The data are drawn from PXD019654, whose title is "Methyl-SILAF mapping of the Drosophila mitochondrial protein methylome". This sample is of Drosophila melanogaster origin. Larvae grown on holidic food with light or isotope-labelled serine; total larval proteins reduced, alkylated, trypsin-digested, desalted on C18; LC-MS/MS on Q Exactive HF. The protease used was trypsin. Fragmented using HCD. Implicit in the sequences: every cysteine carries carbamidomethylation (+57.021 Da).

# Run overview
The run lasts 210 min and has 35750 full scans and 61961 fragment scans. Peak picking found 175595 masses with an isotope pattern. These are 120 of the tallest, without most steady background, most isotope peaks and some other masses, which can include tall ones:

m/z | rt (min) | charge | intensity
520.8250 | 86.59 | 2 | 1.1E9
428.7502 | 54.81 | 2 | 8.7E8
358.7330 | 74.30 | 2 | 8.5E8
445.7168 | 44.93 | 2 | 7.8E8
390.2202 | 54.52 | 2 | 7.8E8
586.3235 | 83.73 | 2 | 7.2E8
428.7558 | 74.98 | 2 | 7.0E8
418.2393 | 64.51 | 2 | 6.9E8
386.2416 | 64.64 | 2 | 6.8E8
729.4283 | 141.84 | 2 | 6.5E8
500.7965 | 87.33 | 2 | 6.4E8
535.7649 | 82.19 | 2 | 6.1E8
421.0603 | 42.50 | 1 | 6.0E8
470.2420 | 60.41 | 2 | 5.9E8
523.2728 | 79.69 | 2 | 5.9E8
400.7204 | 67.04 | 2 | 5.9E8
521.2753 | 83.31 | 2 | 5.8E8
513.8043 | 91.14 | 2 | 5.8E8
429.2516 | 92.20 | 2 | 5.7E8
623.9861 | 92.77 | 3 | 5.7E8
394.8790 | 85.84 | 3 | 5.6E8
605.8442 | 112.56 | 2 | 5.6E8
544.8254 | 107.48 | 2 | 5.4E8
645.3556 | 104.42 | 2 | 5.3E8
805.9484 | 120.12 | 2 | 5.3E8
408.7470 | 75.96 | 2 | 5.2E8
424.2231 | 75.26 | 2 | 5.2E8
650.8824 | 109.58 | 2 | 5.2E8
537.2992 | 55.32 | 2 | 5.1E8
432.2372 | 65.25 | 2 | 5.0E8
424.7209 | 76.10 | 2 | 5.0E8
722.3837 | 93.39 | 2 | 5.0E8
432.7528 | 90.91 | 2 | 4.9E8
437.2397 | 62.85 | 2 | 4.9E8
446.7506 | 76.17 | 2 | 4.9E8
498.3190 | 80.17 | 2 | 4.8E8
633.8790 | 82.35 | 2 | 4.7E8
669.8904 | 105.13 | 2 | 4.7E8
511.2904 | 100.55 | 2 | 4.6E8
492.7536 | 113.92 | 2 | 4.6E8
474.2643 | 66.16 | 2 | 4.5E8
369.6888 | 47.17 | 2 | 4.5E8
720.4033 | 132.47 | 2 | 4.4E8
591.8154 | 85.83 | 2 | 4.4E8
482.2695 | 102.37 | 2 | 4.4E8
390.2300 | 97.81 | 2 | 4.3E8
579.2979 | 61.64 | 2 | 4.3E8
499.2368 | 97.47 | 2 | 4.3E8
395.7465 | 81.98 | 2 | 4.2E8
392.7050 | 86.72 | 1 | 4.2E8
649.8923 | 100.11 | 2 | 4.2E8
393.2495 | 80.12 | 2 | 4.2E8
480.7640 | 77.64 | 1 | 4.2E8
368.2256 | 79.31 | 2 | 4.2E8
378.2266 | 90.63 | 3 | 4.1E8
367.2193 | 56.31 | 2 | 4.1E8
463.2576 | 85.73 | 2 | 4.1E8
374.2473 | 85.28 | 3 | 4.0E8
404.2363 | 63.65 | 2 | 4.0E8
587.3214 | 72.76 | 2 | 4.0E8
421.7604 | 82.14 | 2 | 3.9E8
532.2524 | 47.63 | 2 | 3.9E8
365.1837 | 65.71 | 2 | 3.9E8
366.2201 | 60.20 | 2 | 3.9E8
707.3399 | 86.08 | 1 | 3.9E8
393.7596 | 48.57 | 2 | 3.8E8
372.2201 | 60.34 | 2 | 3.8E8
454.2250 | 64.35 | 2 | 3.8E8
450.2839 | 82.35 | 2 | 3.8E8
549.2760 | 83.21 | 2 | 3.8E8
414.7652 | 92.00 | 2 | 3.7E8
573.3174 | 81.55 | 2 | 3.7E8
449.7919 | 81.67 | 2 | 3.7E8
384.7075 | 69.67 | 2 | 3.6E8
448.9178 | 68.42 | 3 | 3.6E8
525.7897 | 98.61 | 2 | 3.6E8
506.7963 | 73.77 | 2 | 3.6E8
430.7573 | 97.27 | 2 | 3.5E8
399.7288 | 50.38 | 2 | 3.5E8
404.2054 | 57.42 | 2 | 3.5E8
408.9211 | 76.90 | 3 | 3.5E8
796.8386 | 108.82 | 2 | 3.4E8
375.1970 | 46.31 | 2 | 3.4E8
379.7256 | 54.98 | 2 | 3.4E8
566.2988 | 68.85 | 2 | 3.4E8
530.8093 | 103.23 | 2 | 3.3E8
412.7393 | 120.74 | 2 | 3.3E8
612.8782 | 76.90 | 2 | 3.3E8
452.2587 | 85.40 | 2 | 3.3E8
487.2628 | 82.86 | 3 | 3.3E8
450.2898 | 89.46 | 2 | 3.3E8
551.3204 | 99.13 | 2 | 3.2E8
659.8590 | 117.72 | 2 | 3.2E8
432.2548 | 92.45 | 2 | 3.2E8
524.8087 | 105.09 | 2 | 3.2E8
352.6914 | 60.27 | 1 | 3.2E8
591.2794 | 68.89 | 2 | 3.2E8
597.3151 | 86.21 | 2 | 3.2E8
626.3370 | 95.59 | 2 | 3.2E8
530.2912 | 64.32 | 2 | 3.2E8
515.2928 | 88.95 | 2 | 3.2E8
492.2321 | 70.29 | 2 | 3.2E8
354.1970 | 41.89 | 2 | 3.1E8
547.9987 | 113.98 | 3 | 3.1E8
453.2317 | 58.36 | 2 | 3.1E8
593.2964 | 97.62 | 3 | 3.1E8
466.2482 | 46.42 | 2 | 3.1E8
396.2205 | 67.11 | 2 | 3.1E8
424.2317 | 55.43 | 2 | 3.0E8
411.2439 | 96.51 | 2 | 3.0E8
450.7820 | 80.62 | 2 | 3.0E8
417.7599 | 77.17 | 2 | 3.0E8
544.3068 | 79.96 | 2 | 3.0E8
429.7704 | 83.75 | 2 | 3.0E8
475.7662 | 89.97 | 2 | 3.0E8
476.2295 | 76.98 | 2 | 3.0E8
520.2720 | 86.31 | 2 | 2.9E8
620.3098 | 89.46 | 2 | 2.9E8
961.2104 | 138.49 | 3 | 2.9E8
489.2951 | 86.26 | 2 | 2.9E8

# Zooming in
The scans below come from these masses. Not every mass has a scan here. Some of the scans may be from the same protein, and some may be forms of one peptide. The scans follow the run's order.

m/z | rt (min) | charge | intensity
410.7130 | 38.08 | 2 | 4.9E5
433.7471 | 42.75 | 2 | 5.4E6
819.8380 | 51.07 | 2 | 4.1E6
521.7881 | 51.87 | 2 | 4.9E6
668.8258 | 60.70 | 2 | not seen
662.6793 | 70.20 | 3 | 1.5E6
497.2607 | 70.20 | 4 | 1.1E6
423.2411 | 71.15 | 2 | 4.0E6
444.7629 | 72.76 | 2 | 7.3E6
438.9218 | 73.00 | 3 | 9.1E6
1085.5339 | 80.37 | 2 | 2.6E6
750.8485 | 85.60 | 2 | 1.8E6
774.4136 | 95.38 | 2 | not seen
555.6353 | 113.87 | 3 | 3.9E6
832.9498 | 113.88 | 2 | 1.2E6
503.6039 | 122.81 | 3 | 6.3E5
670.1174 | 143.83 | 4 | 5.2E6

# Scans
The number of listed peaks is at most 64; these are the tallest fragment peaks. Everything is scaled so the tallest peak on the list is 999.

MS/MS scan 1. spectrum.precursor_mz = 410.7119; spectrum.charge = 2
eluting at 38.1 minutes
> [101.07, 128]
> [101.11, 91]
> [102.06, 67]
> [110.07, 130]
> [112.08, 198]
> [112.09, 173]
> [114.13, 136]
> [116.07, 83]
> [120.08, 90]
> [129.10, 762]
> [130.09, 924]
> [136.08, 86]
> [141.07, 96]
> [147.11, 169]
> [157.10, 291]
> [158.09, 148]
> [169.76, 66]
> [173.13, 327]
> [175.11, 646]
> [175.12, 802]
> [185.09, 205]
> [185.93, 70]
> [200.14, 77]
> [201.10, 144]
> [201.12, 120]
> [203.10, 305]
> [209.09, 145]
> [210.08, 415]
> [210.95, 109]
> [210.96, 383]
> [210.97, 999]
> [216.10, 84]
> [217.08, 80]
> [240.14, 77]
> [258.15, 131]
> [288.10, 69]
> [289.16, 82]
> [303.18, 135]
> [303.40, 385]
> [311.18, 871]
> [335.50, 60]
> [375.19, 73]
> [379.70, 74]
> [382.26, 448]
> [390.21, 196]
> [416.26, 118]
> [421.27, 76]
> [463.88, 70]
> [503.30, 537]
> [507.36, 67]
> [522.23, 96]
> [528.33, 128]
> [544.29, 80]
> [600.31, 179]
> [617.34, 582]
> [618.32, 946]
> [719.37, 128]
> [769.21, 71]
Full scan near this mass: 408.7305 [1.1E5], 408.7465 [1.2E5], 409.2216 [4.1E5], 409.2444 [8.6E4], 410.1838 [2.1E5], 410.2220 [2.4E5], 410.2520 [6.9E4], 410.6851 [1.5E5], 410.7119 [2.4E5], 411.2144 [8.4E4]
Peak assignments: 175.12: y1 +R, 303.18: y2 +Q, 416.26: y3 +I, 503.30: y4 +S, 618.32: y5 +D, 719.37: y6 +T, 203.10: b2 +TT, 158.09: y1-17, 600.31: y5-18, 185.09: b2-18, 175.11: a2, 101.07: Q immonium, 112.09: R-17 immonium
Ranked matches:
- TTDSIQR, firm

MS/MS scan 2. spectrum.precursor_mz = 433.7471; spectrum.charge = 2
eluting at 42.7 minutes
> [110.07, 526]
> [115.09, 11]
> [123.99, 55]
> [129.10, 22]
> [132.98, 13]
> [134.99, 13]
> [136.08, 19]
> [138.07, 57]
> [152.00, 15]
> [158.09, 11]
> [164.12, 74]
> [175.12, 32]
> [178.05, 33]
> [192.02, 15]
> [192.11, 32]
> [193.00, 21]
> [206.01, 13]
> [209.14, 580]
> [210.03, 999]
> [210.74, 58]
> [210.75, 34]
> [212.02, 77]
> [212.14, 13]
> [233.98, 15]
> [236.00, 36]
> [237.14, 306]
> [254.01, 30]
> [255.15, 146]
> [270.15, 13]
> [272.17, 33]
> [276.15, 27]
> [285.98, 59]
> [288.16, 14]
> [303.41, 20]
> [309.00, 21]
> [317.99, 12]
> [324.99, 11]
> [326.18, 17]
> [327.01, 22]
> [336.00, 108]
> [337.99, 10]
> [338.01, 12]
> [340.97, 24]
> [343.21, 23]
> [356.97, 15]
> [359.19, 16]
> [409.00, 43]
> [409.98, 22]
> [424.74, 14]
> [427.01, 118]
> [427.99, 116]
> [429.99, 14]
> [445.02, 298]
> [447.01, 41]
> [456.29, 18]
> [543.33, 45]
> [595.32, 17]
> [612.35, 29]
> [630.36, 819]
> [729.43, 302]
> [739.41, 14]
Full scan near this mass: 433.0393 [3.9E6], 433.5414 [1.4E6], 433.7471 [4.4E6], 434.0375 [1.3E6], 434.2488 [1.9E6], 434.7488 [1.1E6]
Peak assignments: 175.12: y1 +R, 272.17: y2 +P, 343.21: y3 +A, 456.29: y4 +L, 543.33: y5 +S, 630.36: y6 +S, 729.43: y7 +V, 237.14: b2 +HV, 595.32: b6, 158.09: y1-17, 255.15: y2-17, 326.18: y3-17, 612.35: y6-18, 209.14: a2, 424.74: prec-18^2+, 270.15: SSL-18 internal, 288.16: SSL internal, 359.19: SSLA internal, 110.07: H immonium
Ranked matches:
- HVSSLAPR, firm

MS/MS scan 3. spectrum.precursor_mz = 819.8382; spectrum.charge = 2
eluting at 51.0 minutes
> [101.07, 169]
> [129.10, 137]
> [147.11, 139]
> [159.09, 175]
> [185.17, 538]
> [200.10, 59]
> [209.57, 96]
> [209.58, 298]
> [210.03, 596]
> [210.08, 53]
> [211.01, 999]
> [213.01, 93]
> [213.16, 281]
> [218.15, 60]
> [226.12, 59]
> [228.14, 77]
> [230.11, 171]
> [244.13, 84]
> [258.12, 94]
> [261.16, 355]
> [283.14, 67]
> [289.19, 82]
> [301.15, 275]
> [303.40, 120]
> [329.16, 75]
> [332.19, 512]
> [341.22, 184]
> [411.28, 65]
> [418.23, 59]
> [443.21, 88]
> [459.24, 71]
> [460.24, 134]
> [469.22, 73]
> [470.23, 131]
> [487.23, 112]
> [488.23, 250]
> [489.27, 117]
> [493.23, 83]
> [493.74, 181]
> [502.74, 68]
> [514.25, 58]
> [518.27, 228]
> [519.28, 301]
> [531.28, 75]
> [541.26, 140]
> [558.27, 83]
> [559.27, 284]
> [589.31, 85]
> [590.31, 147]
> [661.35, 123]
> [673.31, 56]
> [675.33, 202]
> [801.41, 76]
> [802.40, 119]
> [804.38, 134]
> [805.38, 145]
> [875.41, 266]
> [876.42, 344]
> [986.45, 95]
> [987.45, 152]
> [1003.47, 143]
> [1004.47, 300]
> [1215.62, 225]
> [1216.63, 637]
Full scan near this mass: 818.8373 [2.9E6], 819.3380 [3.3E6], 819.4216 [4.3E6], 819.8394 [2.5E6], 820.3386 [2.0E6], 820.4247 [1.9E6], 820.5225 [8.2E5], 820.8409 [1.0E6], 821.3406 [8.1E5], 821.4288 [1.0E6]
Peak assignments: none
Ranked matches: none found

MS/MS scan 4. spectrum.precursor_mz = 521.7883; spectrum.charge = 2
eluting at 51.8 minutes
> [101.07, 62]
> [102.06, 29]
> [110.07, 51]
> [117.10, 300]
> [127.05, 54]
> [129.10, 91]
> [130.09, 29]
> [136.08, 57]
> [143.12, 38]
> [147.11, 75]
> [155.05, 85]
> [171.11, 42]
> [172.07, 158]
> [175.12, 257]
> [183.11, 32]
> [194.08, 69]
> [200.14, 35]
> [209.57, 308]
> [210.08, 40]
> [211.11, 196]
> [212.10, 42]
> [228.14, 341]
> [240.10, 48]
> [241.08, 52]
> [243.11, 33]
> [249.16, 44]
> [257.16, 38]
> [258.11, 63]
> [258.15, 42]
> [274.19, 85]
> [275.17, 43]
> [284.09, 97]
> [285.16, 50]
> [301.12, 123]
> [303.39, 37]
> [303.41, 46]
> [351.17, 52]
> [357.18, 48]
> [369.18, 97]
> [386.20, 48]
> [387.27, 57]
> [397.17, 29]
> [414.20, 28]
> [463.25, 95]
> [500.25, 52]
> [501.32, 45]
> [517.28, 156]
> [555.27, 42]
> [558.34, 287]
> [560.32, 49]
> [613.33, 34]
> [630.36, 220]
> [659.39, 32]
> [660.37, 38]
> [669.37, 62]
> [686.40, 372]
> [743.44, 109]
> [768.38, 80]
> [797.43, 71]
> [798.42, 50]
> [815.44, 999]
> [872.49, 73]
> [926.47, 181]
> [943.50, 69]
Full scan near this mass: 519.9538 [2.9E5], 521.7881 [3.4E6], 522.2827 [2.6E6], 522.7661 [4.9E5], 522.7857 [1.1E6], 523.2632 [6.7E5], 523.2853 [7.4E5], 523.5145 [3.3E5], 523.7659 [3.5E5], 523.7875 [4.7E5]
Peak assignments: 175.12: y1 +R, 274.19: y2 +V, 387.27: y3 +L, 501.32: y4 +N, 558.34: y5 +G, 686.40: y6 +Q, 815.44: y7 +E, 943.50: y8 +Q, 228.14: b2 +VQ, 357.18: b3 +E, 257.16: y2-17, 669.37: y6-17, 797.43: y7-18, 798.42: y7-17, 926.47: y8-17, 463.25: y8-18^2+, 211.11: b2-17, 200.14: a2, 240.10: QE-18 internal, 258.11: QE internal, 285.16: GNL internal, 101.07: Q immonium, 102.06: E immonium
Ranked matches:
- VQEQGNLVR, firm
Probable co-eluting peptide: GNELINQQK, 2+, precursor 522.28. Ions: 147.11: y1, 172.07: b2, 275.17: y2, 301.12: b3, 414.20: b4, 517.28: y4, 630.36: y5, 743.44: y6, 872.49: y7

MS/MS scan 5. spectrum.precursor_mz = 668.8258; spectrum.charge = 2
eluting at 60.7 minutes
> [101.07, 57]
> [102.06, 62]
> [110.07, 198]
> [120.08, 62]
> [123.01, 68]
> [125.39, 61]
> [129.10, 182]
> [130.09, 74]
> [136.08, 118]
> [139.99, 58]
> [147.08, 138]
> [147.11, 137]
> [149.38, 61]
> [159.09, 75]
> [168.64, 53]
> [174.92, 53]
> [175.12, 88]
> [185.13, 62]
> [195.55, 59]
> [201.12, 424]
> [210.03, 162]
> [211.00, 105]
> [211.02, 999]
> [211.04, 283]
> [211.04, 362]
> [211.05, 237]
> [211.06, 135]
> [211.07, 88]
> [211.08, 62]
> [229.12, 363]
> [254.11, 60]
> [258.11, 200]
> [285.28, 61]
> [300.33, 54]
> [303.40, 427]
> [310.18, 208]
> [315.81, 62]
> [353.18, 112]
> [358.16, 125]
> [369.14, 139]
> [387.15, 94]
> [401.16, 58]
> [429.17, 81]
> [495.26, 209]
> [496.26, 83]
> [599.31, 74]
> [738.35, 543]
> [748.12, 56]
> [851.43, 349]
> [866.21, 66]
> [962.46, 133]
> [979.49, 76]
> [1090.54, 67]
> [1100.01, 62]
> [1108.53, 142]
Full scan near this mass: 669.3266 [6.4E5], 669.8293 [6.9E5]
Peak assignments: 147.11: y1 +K, 310.18: y2 +Y, 495.26: y4 +GQ, 738.35: y7 +AGD, 851.43: y8 +L, 979.49: y9 +Q, 1108.53: y10 +E, 229.12: b2 +VE, 358.16: b3 +E, 599.31: b5 +QL, 129.10: y1-18, 130.09: y1-17, 962.46: y9-17, 201.12: a2, 369.14: EEQ-18 internal, 387.15: EEQ internal, 101.07: Q immonium, 102.06: E immonium, 136.08: Y immonium
Ranked matches:
- VEEQLAGDGQYK, firm

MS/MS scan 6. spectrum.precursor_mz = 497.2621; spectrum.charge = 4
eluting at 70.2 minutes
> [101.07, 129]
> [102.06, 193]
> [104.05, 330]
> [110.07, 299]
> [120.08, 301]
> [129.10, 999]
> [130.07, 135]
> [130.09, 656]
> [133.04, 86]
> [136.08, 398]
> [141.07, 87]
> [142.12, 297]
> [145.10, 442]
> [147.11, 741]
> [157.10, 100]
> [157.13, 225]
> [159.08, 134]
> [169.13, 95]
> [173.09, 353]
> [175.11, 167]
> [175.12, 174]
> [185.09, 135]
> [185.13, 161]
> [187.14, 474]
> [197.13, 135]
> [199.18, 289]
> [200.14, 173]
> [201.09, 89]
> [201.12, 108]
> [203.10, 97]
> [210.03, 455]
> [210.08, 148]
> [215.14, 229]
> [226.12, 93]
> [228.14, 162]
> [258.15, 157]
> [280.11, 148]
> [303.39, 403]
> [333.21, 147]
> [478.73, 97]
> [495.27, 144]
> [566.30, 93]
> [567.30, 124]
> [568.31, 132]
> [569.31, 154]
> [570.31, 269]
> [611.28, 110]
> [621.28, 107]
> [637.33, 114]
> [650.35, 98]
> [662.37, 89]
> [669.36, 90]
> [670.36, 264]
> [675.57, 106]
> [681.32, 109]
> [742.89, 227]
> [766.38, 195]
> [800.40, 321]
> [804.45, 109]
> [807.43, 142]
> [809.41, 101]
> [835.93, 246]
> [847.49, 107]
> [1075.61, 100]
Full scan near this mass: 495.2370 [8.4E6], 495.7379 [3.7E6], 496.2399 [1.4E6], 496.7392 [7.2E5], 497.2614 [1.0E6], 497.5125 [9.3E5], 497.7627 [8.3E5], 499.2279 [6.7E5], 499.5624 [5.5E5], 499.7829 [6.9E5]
Peak assignments: 147.11: y1 +K, 333.21: y3 +SV, 662.37: y6 +DTI, 847.49: y8 +GK, 1075.61: y10 +DL, 650.35: y12^2+ +SH, 742.89: y14^2+ +GQ, 800.40: y15^2+ +D, 835.93: y16^2+ +A, 215.14: b2 +LT, 129.10: y1-18, 130.09: y1-17, 197.13: b2-18, 187.14: a2, 101.07: Q immonium, 110.07: H immonium
Ranked matches:
- LTTADGQSHDLGKDTISVK, firm

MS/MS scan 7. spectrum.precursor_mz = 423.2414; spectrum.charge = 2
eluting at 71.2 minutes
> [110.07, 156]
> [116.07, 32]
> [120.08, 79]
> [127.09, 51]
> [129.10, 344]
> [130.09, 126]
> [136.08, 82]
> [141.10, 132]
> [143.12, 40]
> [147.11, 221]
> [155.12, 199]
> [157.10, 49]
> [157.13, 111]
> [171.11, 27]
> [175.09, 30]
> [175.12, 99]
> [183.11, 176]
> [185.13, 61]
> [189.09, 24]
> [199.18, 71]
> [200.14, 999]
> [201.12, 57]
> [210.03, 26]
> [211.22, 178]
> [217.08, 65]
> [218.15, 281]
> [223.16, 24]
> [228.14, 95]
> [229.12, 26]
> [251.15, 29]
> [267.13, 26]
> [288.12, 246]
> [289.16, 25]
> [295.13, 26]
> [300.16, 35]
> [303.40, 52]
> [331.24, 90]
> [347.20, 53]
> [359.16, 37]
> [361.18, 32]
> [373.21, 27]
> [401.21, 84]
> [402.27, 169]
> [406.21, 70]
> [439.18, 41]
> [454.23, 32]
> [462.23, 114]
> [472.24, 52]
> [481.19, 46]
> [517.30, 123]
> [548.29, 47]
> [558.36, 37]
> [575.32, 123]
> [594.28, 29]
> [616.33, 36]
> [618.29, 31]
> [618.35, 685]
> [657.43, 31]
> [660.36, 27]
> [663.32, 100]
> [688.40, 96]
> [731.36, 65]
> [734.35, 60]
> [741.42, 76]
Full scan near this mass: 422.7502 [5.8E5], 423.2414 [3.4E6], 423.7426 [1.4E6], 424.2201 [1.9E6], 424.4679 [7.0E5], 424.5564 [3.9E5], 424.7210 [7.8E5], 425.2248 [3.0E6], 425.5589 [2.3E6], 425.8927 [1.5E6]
Peak assignments: 147.11: y1 +K, 218.15: y2 +A, 331.24: y3 +L, 402.27: y4 +A, 517.30: y5 +D, 618.35: y6 +T, 228.14: b2 +NI, 129.10: y1-18, 130.09: y1-17, 201.12: y2-17, 200.14: a2, 157.13: AL-28 internal, 185.13: AL internal, 189.09: TD-28 internal, 217.08: TD internal, 288.12: TDA internal, 300.16: DAL internal, 401.21: ITDA internal
Ranked matches:
- NITDALAK, firm
Probable co-eluting peptide: GVLLDTAR, 2+, precursor 422.75. Ions: 157.10: b2, 175.12: y1, 347.20: y3, 462.23: y4, 575.32: y5, 688.40: y6

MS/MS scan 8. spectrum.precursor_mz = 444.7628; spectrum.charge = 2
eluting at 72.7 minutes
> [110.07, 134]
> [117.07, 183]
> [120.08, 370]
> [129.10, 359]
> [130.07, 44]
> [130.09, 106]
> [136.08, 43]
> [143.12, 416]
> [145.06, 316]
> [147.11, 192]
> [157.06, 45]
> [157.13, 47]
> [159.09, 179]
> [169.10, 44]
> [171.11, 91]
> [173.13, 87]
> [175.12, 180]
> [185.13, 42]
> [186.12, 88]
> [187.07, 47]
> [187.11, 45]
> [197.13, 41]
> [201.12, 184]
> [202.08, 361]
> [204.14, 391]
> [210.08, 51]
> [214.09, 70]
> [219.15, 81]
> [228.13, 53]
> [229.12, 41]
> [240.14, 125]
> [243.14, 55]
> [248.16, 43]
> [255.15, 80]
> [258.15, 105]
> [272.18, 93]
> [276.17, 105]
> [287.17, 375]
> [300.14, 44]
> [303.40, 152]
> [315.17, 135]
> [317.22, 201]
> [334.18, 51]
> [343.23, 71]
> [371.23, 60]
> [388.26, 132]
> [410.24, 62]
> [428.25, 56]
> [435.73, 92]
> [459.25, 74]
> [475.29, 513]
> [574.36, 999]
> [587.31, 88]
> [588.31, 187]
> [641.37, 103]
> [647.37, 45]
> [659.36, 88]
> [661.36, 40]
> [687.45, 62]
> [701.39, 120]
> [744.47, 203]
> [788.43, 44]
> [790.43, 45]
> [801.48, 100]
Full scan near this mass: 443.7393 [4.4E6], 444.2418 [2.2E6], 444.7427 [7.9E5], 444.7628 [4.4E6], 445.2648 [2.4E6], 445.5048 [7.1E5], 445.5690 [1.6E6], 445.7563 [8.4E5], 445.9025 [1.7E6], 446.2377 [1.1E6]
Peak assignments: 147.11: y1 +K, 204.14: y2 +G, 317.22: y3 +I, 388.26: y4 +A, 475.29: y5 +S, 574.36: y6 +V, 744.47: y8 +GI, 801.48: y9 +G, 145.06: b2 +SG, 202.08: b3 +G, 315.17: b4 +I, 129.10: y1-18, 130.09: y1-17, 186.12: y2-18, 187.11: y2-17, 371.23: y4-17, 117.07: a2, 287.17: a4, 143.12: GI-28 internal, 157.13: AI-28 internal, 171.11: GI internal, 185.13: AI internal, 228.13: GGI internal, 240.14: VSA-18 internal, 258.15: VSA internal
Ranked matches:
- SGGIVSAIGK, firm

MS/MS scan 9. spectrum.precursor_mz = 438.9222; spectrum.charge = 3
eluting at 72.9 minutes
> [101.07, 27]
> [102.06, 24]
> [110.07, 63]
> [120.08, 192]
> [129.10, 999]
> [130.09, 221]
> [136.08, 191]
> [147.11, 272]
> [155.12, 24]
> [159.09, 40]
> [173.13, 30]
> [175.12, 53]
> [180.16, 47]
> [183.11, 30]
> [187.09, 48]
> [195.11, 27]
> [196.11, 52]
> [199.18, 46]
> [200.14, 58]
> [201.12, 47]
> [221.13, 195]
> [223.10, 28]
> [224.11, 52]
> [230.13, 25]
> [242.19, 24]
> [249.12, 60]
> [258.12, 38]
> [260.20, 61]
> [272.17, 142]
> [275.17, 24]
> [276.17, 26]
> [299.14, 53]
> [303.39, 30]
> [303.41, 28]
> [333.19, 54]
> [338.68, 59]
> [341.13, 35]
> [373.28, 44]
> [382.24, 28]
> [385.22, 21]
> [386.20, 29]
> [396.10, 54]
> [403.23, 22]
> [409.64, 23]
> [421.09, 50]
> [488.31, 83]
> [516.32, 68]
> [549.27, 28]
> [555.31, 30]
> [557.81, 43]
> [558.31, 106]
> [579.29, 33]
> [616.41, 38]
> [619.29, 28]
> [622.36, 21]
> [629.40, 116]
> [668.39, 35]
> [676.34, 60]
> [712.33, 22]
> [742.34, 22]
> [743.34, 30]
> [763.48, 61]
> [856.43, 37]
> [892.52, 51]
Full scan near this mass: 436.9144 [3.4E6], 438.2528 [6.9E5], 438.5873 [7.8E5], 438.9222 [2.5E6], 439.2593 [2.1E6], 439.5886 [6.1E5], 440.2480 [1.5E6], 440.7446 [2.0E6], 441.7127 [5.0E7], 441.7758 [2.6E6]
Peak assignments: 147.11: y1 +K, 260.20: y2 +I, 373.28: y3 +L, 201.12: b2 +IS, 129.10: y1-18, 130.09: y1-17, 242.19: y2-18, 183.11: b2-18, 676.34: b6-18, 338.68: b6-18^2+, 173.13: a2, 101.07: Q immonium, 110.07: H immonium, 120.08: F immonium
Ranked matches:
- ISLDHQTFLIK, fair

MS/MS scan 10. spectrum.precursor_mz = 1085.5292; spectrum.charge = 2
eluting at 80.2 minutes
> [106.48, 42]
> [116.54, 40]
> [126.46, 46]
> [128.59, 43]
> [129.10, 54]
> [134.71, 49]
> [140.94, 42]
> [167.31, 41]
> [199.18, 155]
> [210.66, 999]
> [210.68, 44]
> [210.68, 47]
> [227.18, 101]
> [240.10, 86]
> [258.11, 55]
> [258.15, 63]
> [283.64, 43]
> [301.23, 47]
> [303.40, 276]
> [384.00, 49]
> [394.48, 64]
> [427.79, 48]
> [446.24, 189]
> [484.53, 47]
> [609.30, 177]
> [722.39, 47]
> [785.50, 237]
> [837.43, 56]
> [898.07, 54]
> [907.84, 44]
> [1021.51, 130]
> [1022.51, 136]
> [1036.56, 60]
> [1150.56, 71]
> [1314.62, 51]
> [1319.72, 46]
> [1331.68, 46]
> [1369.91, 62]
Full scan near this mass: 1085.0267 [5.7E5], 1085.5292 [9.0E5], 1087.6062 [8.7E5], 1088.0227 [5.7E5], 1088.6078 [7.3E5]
Peak assignments: none
Ranked matches: unidentified

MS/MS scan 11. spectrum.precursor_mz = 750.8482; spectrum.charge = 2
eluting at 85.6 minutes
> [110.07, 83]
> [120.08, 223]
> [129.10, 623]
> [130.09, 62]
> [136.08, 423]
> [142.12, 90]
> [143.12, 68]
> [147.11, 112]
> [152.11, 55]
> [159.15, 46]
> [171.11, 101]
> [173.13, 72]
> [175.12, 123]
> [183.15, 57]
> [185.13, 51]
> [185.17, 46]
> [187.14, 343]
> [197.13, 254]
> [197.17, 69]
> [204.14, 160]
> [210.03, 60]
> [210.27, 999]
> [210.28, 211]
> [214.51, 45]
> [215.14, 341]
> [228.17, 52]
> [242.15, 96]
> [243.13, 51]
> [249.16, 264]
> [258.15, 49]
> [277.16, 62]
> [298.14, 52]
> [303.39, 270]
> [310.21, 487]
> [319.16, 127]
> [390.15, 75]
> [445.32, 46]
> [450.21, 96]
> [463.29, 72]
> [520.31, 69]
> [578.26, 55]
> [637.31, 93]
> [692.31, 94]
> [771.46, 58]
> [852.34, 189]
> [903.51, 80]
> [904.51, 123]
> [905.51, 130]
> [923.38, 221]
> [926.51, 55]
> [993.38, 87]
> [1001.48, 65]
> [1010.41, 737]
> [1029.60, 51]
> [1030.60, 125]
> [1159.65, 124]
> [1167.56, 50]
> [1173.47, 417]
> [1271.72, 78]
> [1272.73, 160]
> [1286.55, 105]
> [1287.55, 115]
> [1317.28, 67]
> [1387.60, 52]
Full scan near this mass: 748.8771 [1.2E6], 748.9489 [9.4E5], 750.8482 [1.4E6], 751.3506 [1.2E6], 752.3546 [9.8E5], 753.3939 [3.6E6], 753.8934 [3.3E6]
Peak assignments: 147.11: y1 +K, 204.14: y2 +G, 319.16: y3 +D, 450.21: y4 +M, 578.26: y5 +Q, 692.31: y6 +N, 852.34: y7 +C, 923.38: y8 +A, 1010.41: y9 +S, 1173.47: y10 +Y, 1286.55: y11 +L, 1387.60: y12 +T, 215.14: b2 +LT, 129.10: y1-18, 130.09: y1-17, 993.38: y9-17, 197.13: b2-18, 310.21: b3-18, 187.14: a2, 249.16: LY-28 internal, 277.16: LY internal, 136.08: Y immonium, 1287.55: y11 iso1
Ranked matches:
- LTLYSACNQMDGK, firm

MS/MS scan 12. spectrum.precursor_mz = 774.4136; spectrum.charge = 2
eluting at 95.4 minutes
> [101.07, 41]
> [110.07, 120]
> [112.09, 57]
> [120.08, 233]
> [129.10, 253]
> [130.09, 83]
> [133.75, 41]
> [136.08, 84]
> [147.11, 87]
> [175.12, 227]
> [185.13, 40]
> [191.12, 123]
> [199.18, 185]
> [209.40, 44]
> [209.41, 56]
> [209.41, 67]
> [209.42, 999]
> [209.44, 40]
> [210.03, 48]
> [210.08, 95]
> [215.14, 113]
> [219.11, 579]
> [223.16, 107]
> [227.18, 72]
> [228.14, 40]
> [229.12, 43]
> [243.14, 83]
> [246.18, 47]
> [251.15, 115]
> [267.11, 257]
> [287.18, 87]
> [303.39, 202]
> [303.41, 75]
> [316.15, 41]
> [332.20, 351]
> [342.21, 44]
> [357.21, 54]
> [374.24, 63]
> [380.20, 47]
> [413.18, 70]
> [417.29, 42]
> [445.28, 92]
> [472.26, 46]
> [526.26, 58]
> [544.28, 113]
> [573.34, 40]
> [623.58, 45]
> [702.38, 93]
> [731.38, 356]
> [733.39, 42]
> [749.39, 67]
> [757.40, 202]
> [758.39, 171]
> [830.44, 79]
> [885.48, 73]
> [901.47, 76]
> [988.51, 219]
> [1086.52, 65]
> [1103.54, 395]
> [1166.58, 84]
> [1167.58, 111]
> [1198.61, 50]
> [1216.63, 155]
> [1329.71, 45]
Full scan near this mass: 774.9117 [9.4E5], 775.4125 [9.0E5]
Peak assignments: 147.11: y1 +K, 246.18: y2 +V, 374.24: y3 +Q, 573.34: y5 +QA, 702.38: y6 +E, 830.44: y7 +Q, 901.47: y8 +A, 988.51: y9 +S, 1216.63: y11 +ID, 1329.71: y12 +L, 219.11: b2 +FA, 332.20: b3 +L, 445.28: b4 +I, 1103.54: b10, 129.10: y1-18, 130.09: y1-17, 357.21: y3-17, 1198.61: y11-18, 1086.52: b10-17, 191.12: a2, 417.29: a4, 316.15: IDS internal, 342.21: LID internal, 101.07: Q immonium, 120.08: F immonium
Ranked matches:
- FALIDSAQEQAQVK, firm

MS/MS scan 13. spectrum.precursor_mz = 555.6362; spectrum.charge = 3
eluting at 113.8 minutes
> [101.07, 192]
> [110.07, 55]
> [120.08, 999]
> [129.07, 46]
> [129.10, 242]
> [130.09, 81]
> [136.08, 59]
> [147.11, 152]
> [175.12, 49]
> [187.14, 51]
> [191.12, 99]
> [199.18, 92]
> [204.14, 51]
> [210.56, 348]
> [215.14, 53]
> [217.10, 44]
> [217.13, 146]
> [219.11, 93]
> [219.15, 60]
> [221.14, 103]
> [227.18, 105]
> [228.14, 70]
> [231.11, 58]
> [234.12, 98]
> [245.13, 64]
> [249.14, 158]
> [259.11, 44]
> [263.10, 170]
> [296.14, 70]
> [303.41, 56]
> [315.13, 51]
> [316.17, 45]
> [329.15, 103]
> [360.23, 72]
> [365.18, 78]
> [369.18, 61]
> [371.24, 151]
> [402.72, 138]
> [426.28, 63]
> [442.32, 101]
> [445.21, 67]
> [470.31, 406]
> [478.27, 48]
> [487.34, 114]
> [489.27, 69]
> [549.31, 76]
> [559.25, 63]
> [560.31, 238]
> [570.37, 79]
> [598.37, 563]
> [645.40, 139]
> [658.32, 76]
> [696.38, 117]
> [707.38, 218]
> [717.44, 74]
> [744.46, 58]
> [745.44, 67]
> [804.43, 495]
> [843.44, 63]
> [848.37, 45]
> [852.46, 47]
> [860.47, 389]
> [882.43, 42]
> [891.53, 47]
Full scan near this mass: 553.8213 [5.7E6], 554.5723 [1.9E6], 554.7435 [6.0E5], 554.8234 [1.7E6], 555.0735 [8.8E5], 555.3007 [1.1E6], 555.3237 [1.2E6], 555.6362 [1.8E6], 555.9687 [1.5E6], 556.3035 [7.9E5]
Peak assignments: 147.11: y1 +K, 360.23: y3 +NV, 489.27: y4 +E, 560.31: y5 +A, 707.38: y6 +F, 804.43: y7 +P, 402.72: y7^2+, 371.24: b3 +RIT, 470.31: b4 +V, 598.37: b5 +Q, 745.44: b6 +F, 860.47: b7 +D, 129.10: y1-18, 130.09: y1-17, 843.44: b7-17, 442.32: a4, 570.37: a5, 717.44: a6, 187.14: IT-28 internal, 191.12: FA-28 internal, 215.14: IT internal, 217.13: PF-28 internal, 219.11: FA internal, 228.14: VQ internal, 245.13: PF internal, 263.10: FD internal, 315.13: AEN internal, 316.17: PFA internal, 445.21: PFAE internal, 559.25: PFAEN internal, 658.32: PFAENV internal, 101.07: Q immonium, 120.08: F immonium
Ranked matches:
- RITVQFDPFAENVK with an M+1 precursor, firm

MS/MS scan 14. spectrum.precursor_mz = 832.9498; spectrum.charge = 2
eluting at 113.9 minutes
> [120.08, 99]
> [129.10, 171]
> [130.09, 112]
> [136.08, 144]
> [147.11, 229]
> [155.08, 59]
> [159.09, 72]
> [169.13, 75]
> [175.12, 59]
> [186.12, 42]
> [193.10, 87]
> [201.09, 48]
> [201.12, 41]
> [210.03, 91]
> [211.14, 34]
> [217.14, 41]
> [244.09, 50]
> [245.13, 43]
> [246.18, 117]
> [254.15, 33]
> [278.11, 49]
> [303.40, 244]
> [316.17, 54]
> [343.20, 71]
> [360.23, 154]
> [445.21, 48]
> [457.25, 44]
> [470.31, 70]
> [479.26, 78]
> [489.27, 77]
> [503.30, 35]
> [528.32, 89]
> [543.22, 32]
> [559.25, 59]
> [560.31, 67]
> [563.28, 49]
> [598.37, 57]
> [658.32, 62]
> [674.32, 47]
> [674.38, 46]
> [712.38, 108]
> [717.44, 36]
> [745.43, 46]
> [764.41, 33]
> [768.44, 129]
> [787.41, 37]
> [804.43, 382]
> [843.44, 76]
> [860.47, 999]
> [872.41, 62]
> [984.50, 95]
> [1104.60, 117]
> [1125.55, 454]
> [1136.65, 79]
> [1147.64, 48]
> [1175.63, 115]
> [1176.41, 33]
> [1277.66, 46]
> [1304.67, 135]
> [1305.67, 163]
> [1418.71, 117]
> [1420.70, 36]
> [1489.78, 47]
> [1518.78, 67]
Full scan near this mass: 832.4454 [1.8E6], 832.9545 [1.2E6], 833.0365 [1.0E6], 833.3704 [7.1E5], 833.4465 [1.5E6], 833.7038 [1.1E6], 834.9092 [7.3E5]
Peak assignments: 147.11: y1 +K, 246.18: y2 +V, 360.23: y3 +N, 489.27: y4 +E, 560.31: y5 +A, 804.43: y7 +PF, 470.31: b4, 598.37: b5 +Q, 745.43: b6 +F, 860.47: b7 +D, 479.26: b8^2+ +P, 1104.60: b9 +F, 1175.63: b10 +A, 1304.67: b11 +E, 1418.71: b12 +N, 129.10: y1-18, 130.09: y1-17, 343.20: y3-17, 787.41: y7-17, 1489.78: y13-18, 843.44: b7-17, 717.44: a6, 1147.64: a10, 201.09: AE internal, 201.12: TV internal, 217.14: PF-28 internal, 244.09: EN internal, 245.13: PF internal, 316.17: PFA internal, 445.21: PFAE internal, 559.25: PFAEN internal, 658.32: PFAENV internal, 120.08: F immonium, 1305.67: b11 iso1
Ranked matches:
- RITVQFDPFAENVK with an M+1 precursor, firm

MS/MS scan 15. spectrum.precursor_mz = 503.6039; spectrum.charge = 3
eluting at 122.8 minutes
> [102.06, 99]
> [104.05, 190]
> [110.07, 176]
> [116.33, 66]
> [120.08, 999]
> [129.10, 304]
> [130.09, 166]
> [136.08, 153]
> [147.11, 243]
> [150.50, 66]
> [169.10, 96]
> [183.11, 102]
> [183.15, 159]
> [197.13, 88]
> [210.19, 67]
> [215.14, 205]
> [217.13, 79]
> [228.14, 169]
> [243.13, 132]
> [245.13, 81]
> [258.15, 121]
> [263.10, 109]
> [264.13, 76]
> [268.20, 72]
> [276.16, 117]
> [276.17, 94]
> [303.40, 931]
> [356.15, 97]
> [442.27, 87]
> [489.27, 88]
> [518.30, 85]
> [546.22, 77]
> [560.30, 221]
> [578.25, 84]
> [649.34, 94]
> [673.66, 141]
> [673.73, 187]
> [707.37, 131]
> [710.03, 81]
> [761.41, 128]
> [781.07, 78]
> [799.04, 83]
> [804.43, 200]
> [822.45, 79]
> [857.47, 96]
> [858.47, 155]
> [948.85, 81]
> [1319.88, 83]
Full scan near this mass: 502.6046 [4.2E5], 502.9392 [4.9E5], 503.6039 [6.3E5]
Peak assignments: 147.11: y1 +K, 489.27: y4 +ENV, 560.30: y5 +A, 707.37: y6 +F, 804.43: y7 +P, 215.14: b2 +IT, 442.27: b4 +VQ, 129.10: y1-18, 130.09: y1-17, 197.13: b2-18, 102.06: E immonium, 120.08: F immonium
Ranked matches:
- ITVQFDPFAENVK with an M+1 precursor, firm

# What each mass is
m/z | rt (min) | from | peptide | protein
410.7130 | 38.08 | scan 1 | TTDSIQR | koko-RF
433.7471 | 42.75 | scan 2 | HVSSLAPR | mRpL53
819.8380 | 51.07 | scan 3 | no label | -
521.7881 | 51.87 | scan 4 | VQEQGNLVR | GlyRS
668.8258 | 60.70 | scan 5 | VEEQLAGDGQYK | GlyRS
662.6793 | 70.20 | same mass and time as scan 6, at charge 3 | LTTADGQSHDLGKDTISVK | GlyRS
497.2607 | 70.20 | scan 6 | LTTADGQSHDLGKDTISVK | GlyRS
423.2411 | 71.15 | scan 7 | NITDALAK | GlyRS
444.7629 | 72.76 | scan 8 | SGGIVSAIGK | mRpL53
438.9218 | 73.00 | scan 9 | ISLDHQTFLIK (uncertain) | apolpp, if the peptide is right
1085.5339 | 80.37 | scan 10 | no label | -
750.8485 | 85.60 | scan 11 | LTLYSACNQMDGK | GlyRS
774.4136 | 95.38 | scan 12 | FALIDSAQEQAQVK | mRpL53
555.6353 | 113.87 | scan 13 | RITVQFDPFAENVK with an M+1 precursor | mRpL53
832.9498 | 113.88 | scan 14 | RITVQFDPFAENVK with an M+1 precursor | mRpL53
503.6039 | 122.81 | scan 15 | ITVQFDPFAENVK with an M+1 precursor | mRpL53
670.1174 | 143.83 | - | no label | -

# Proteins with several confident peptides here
- Scans 2, 8, 12, 13, 14 and 15: 5 peptides of Large ribosomal subunit protein mL53 (mRpL53, A1Z9J6). These scans cover residues 12-21, 33-46, 84-97 and 118-125 of its 155 residues.
- Scans 4, 5, 6, 7 and 11: 5 peptides of Glycine--tRNA ligase (GlyRS, Q9VUK8). These scans cover residues 103-111, 405-417, 546-553 and 562-592 of its 765 residues.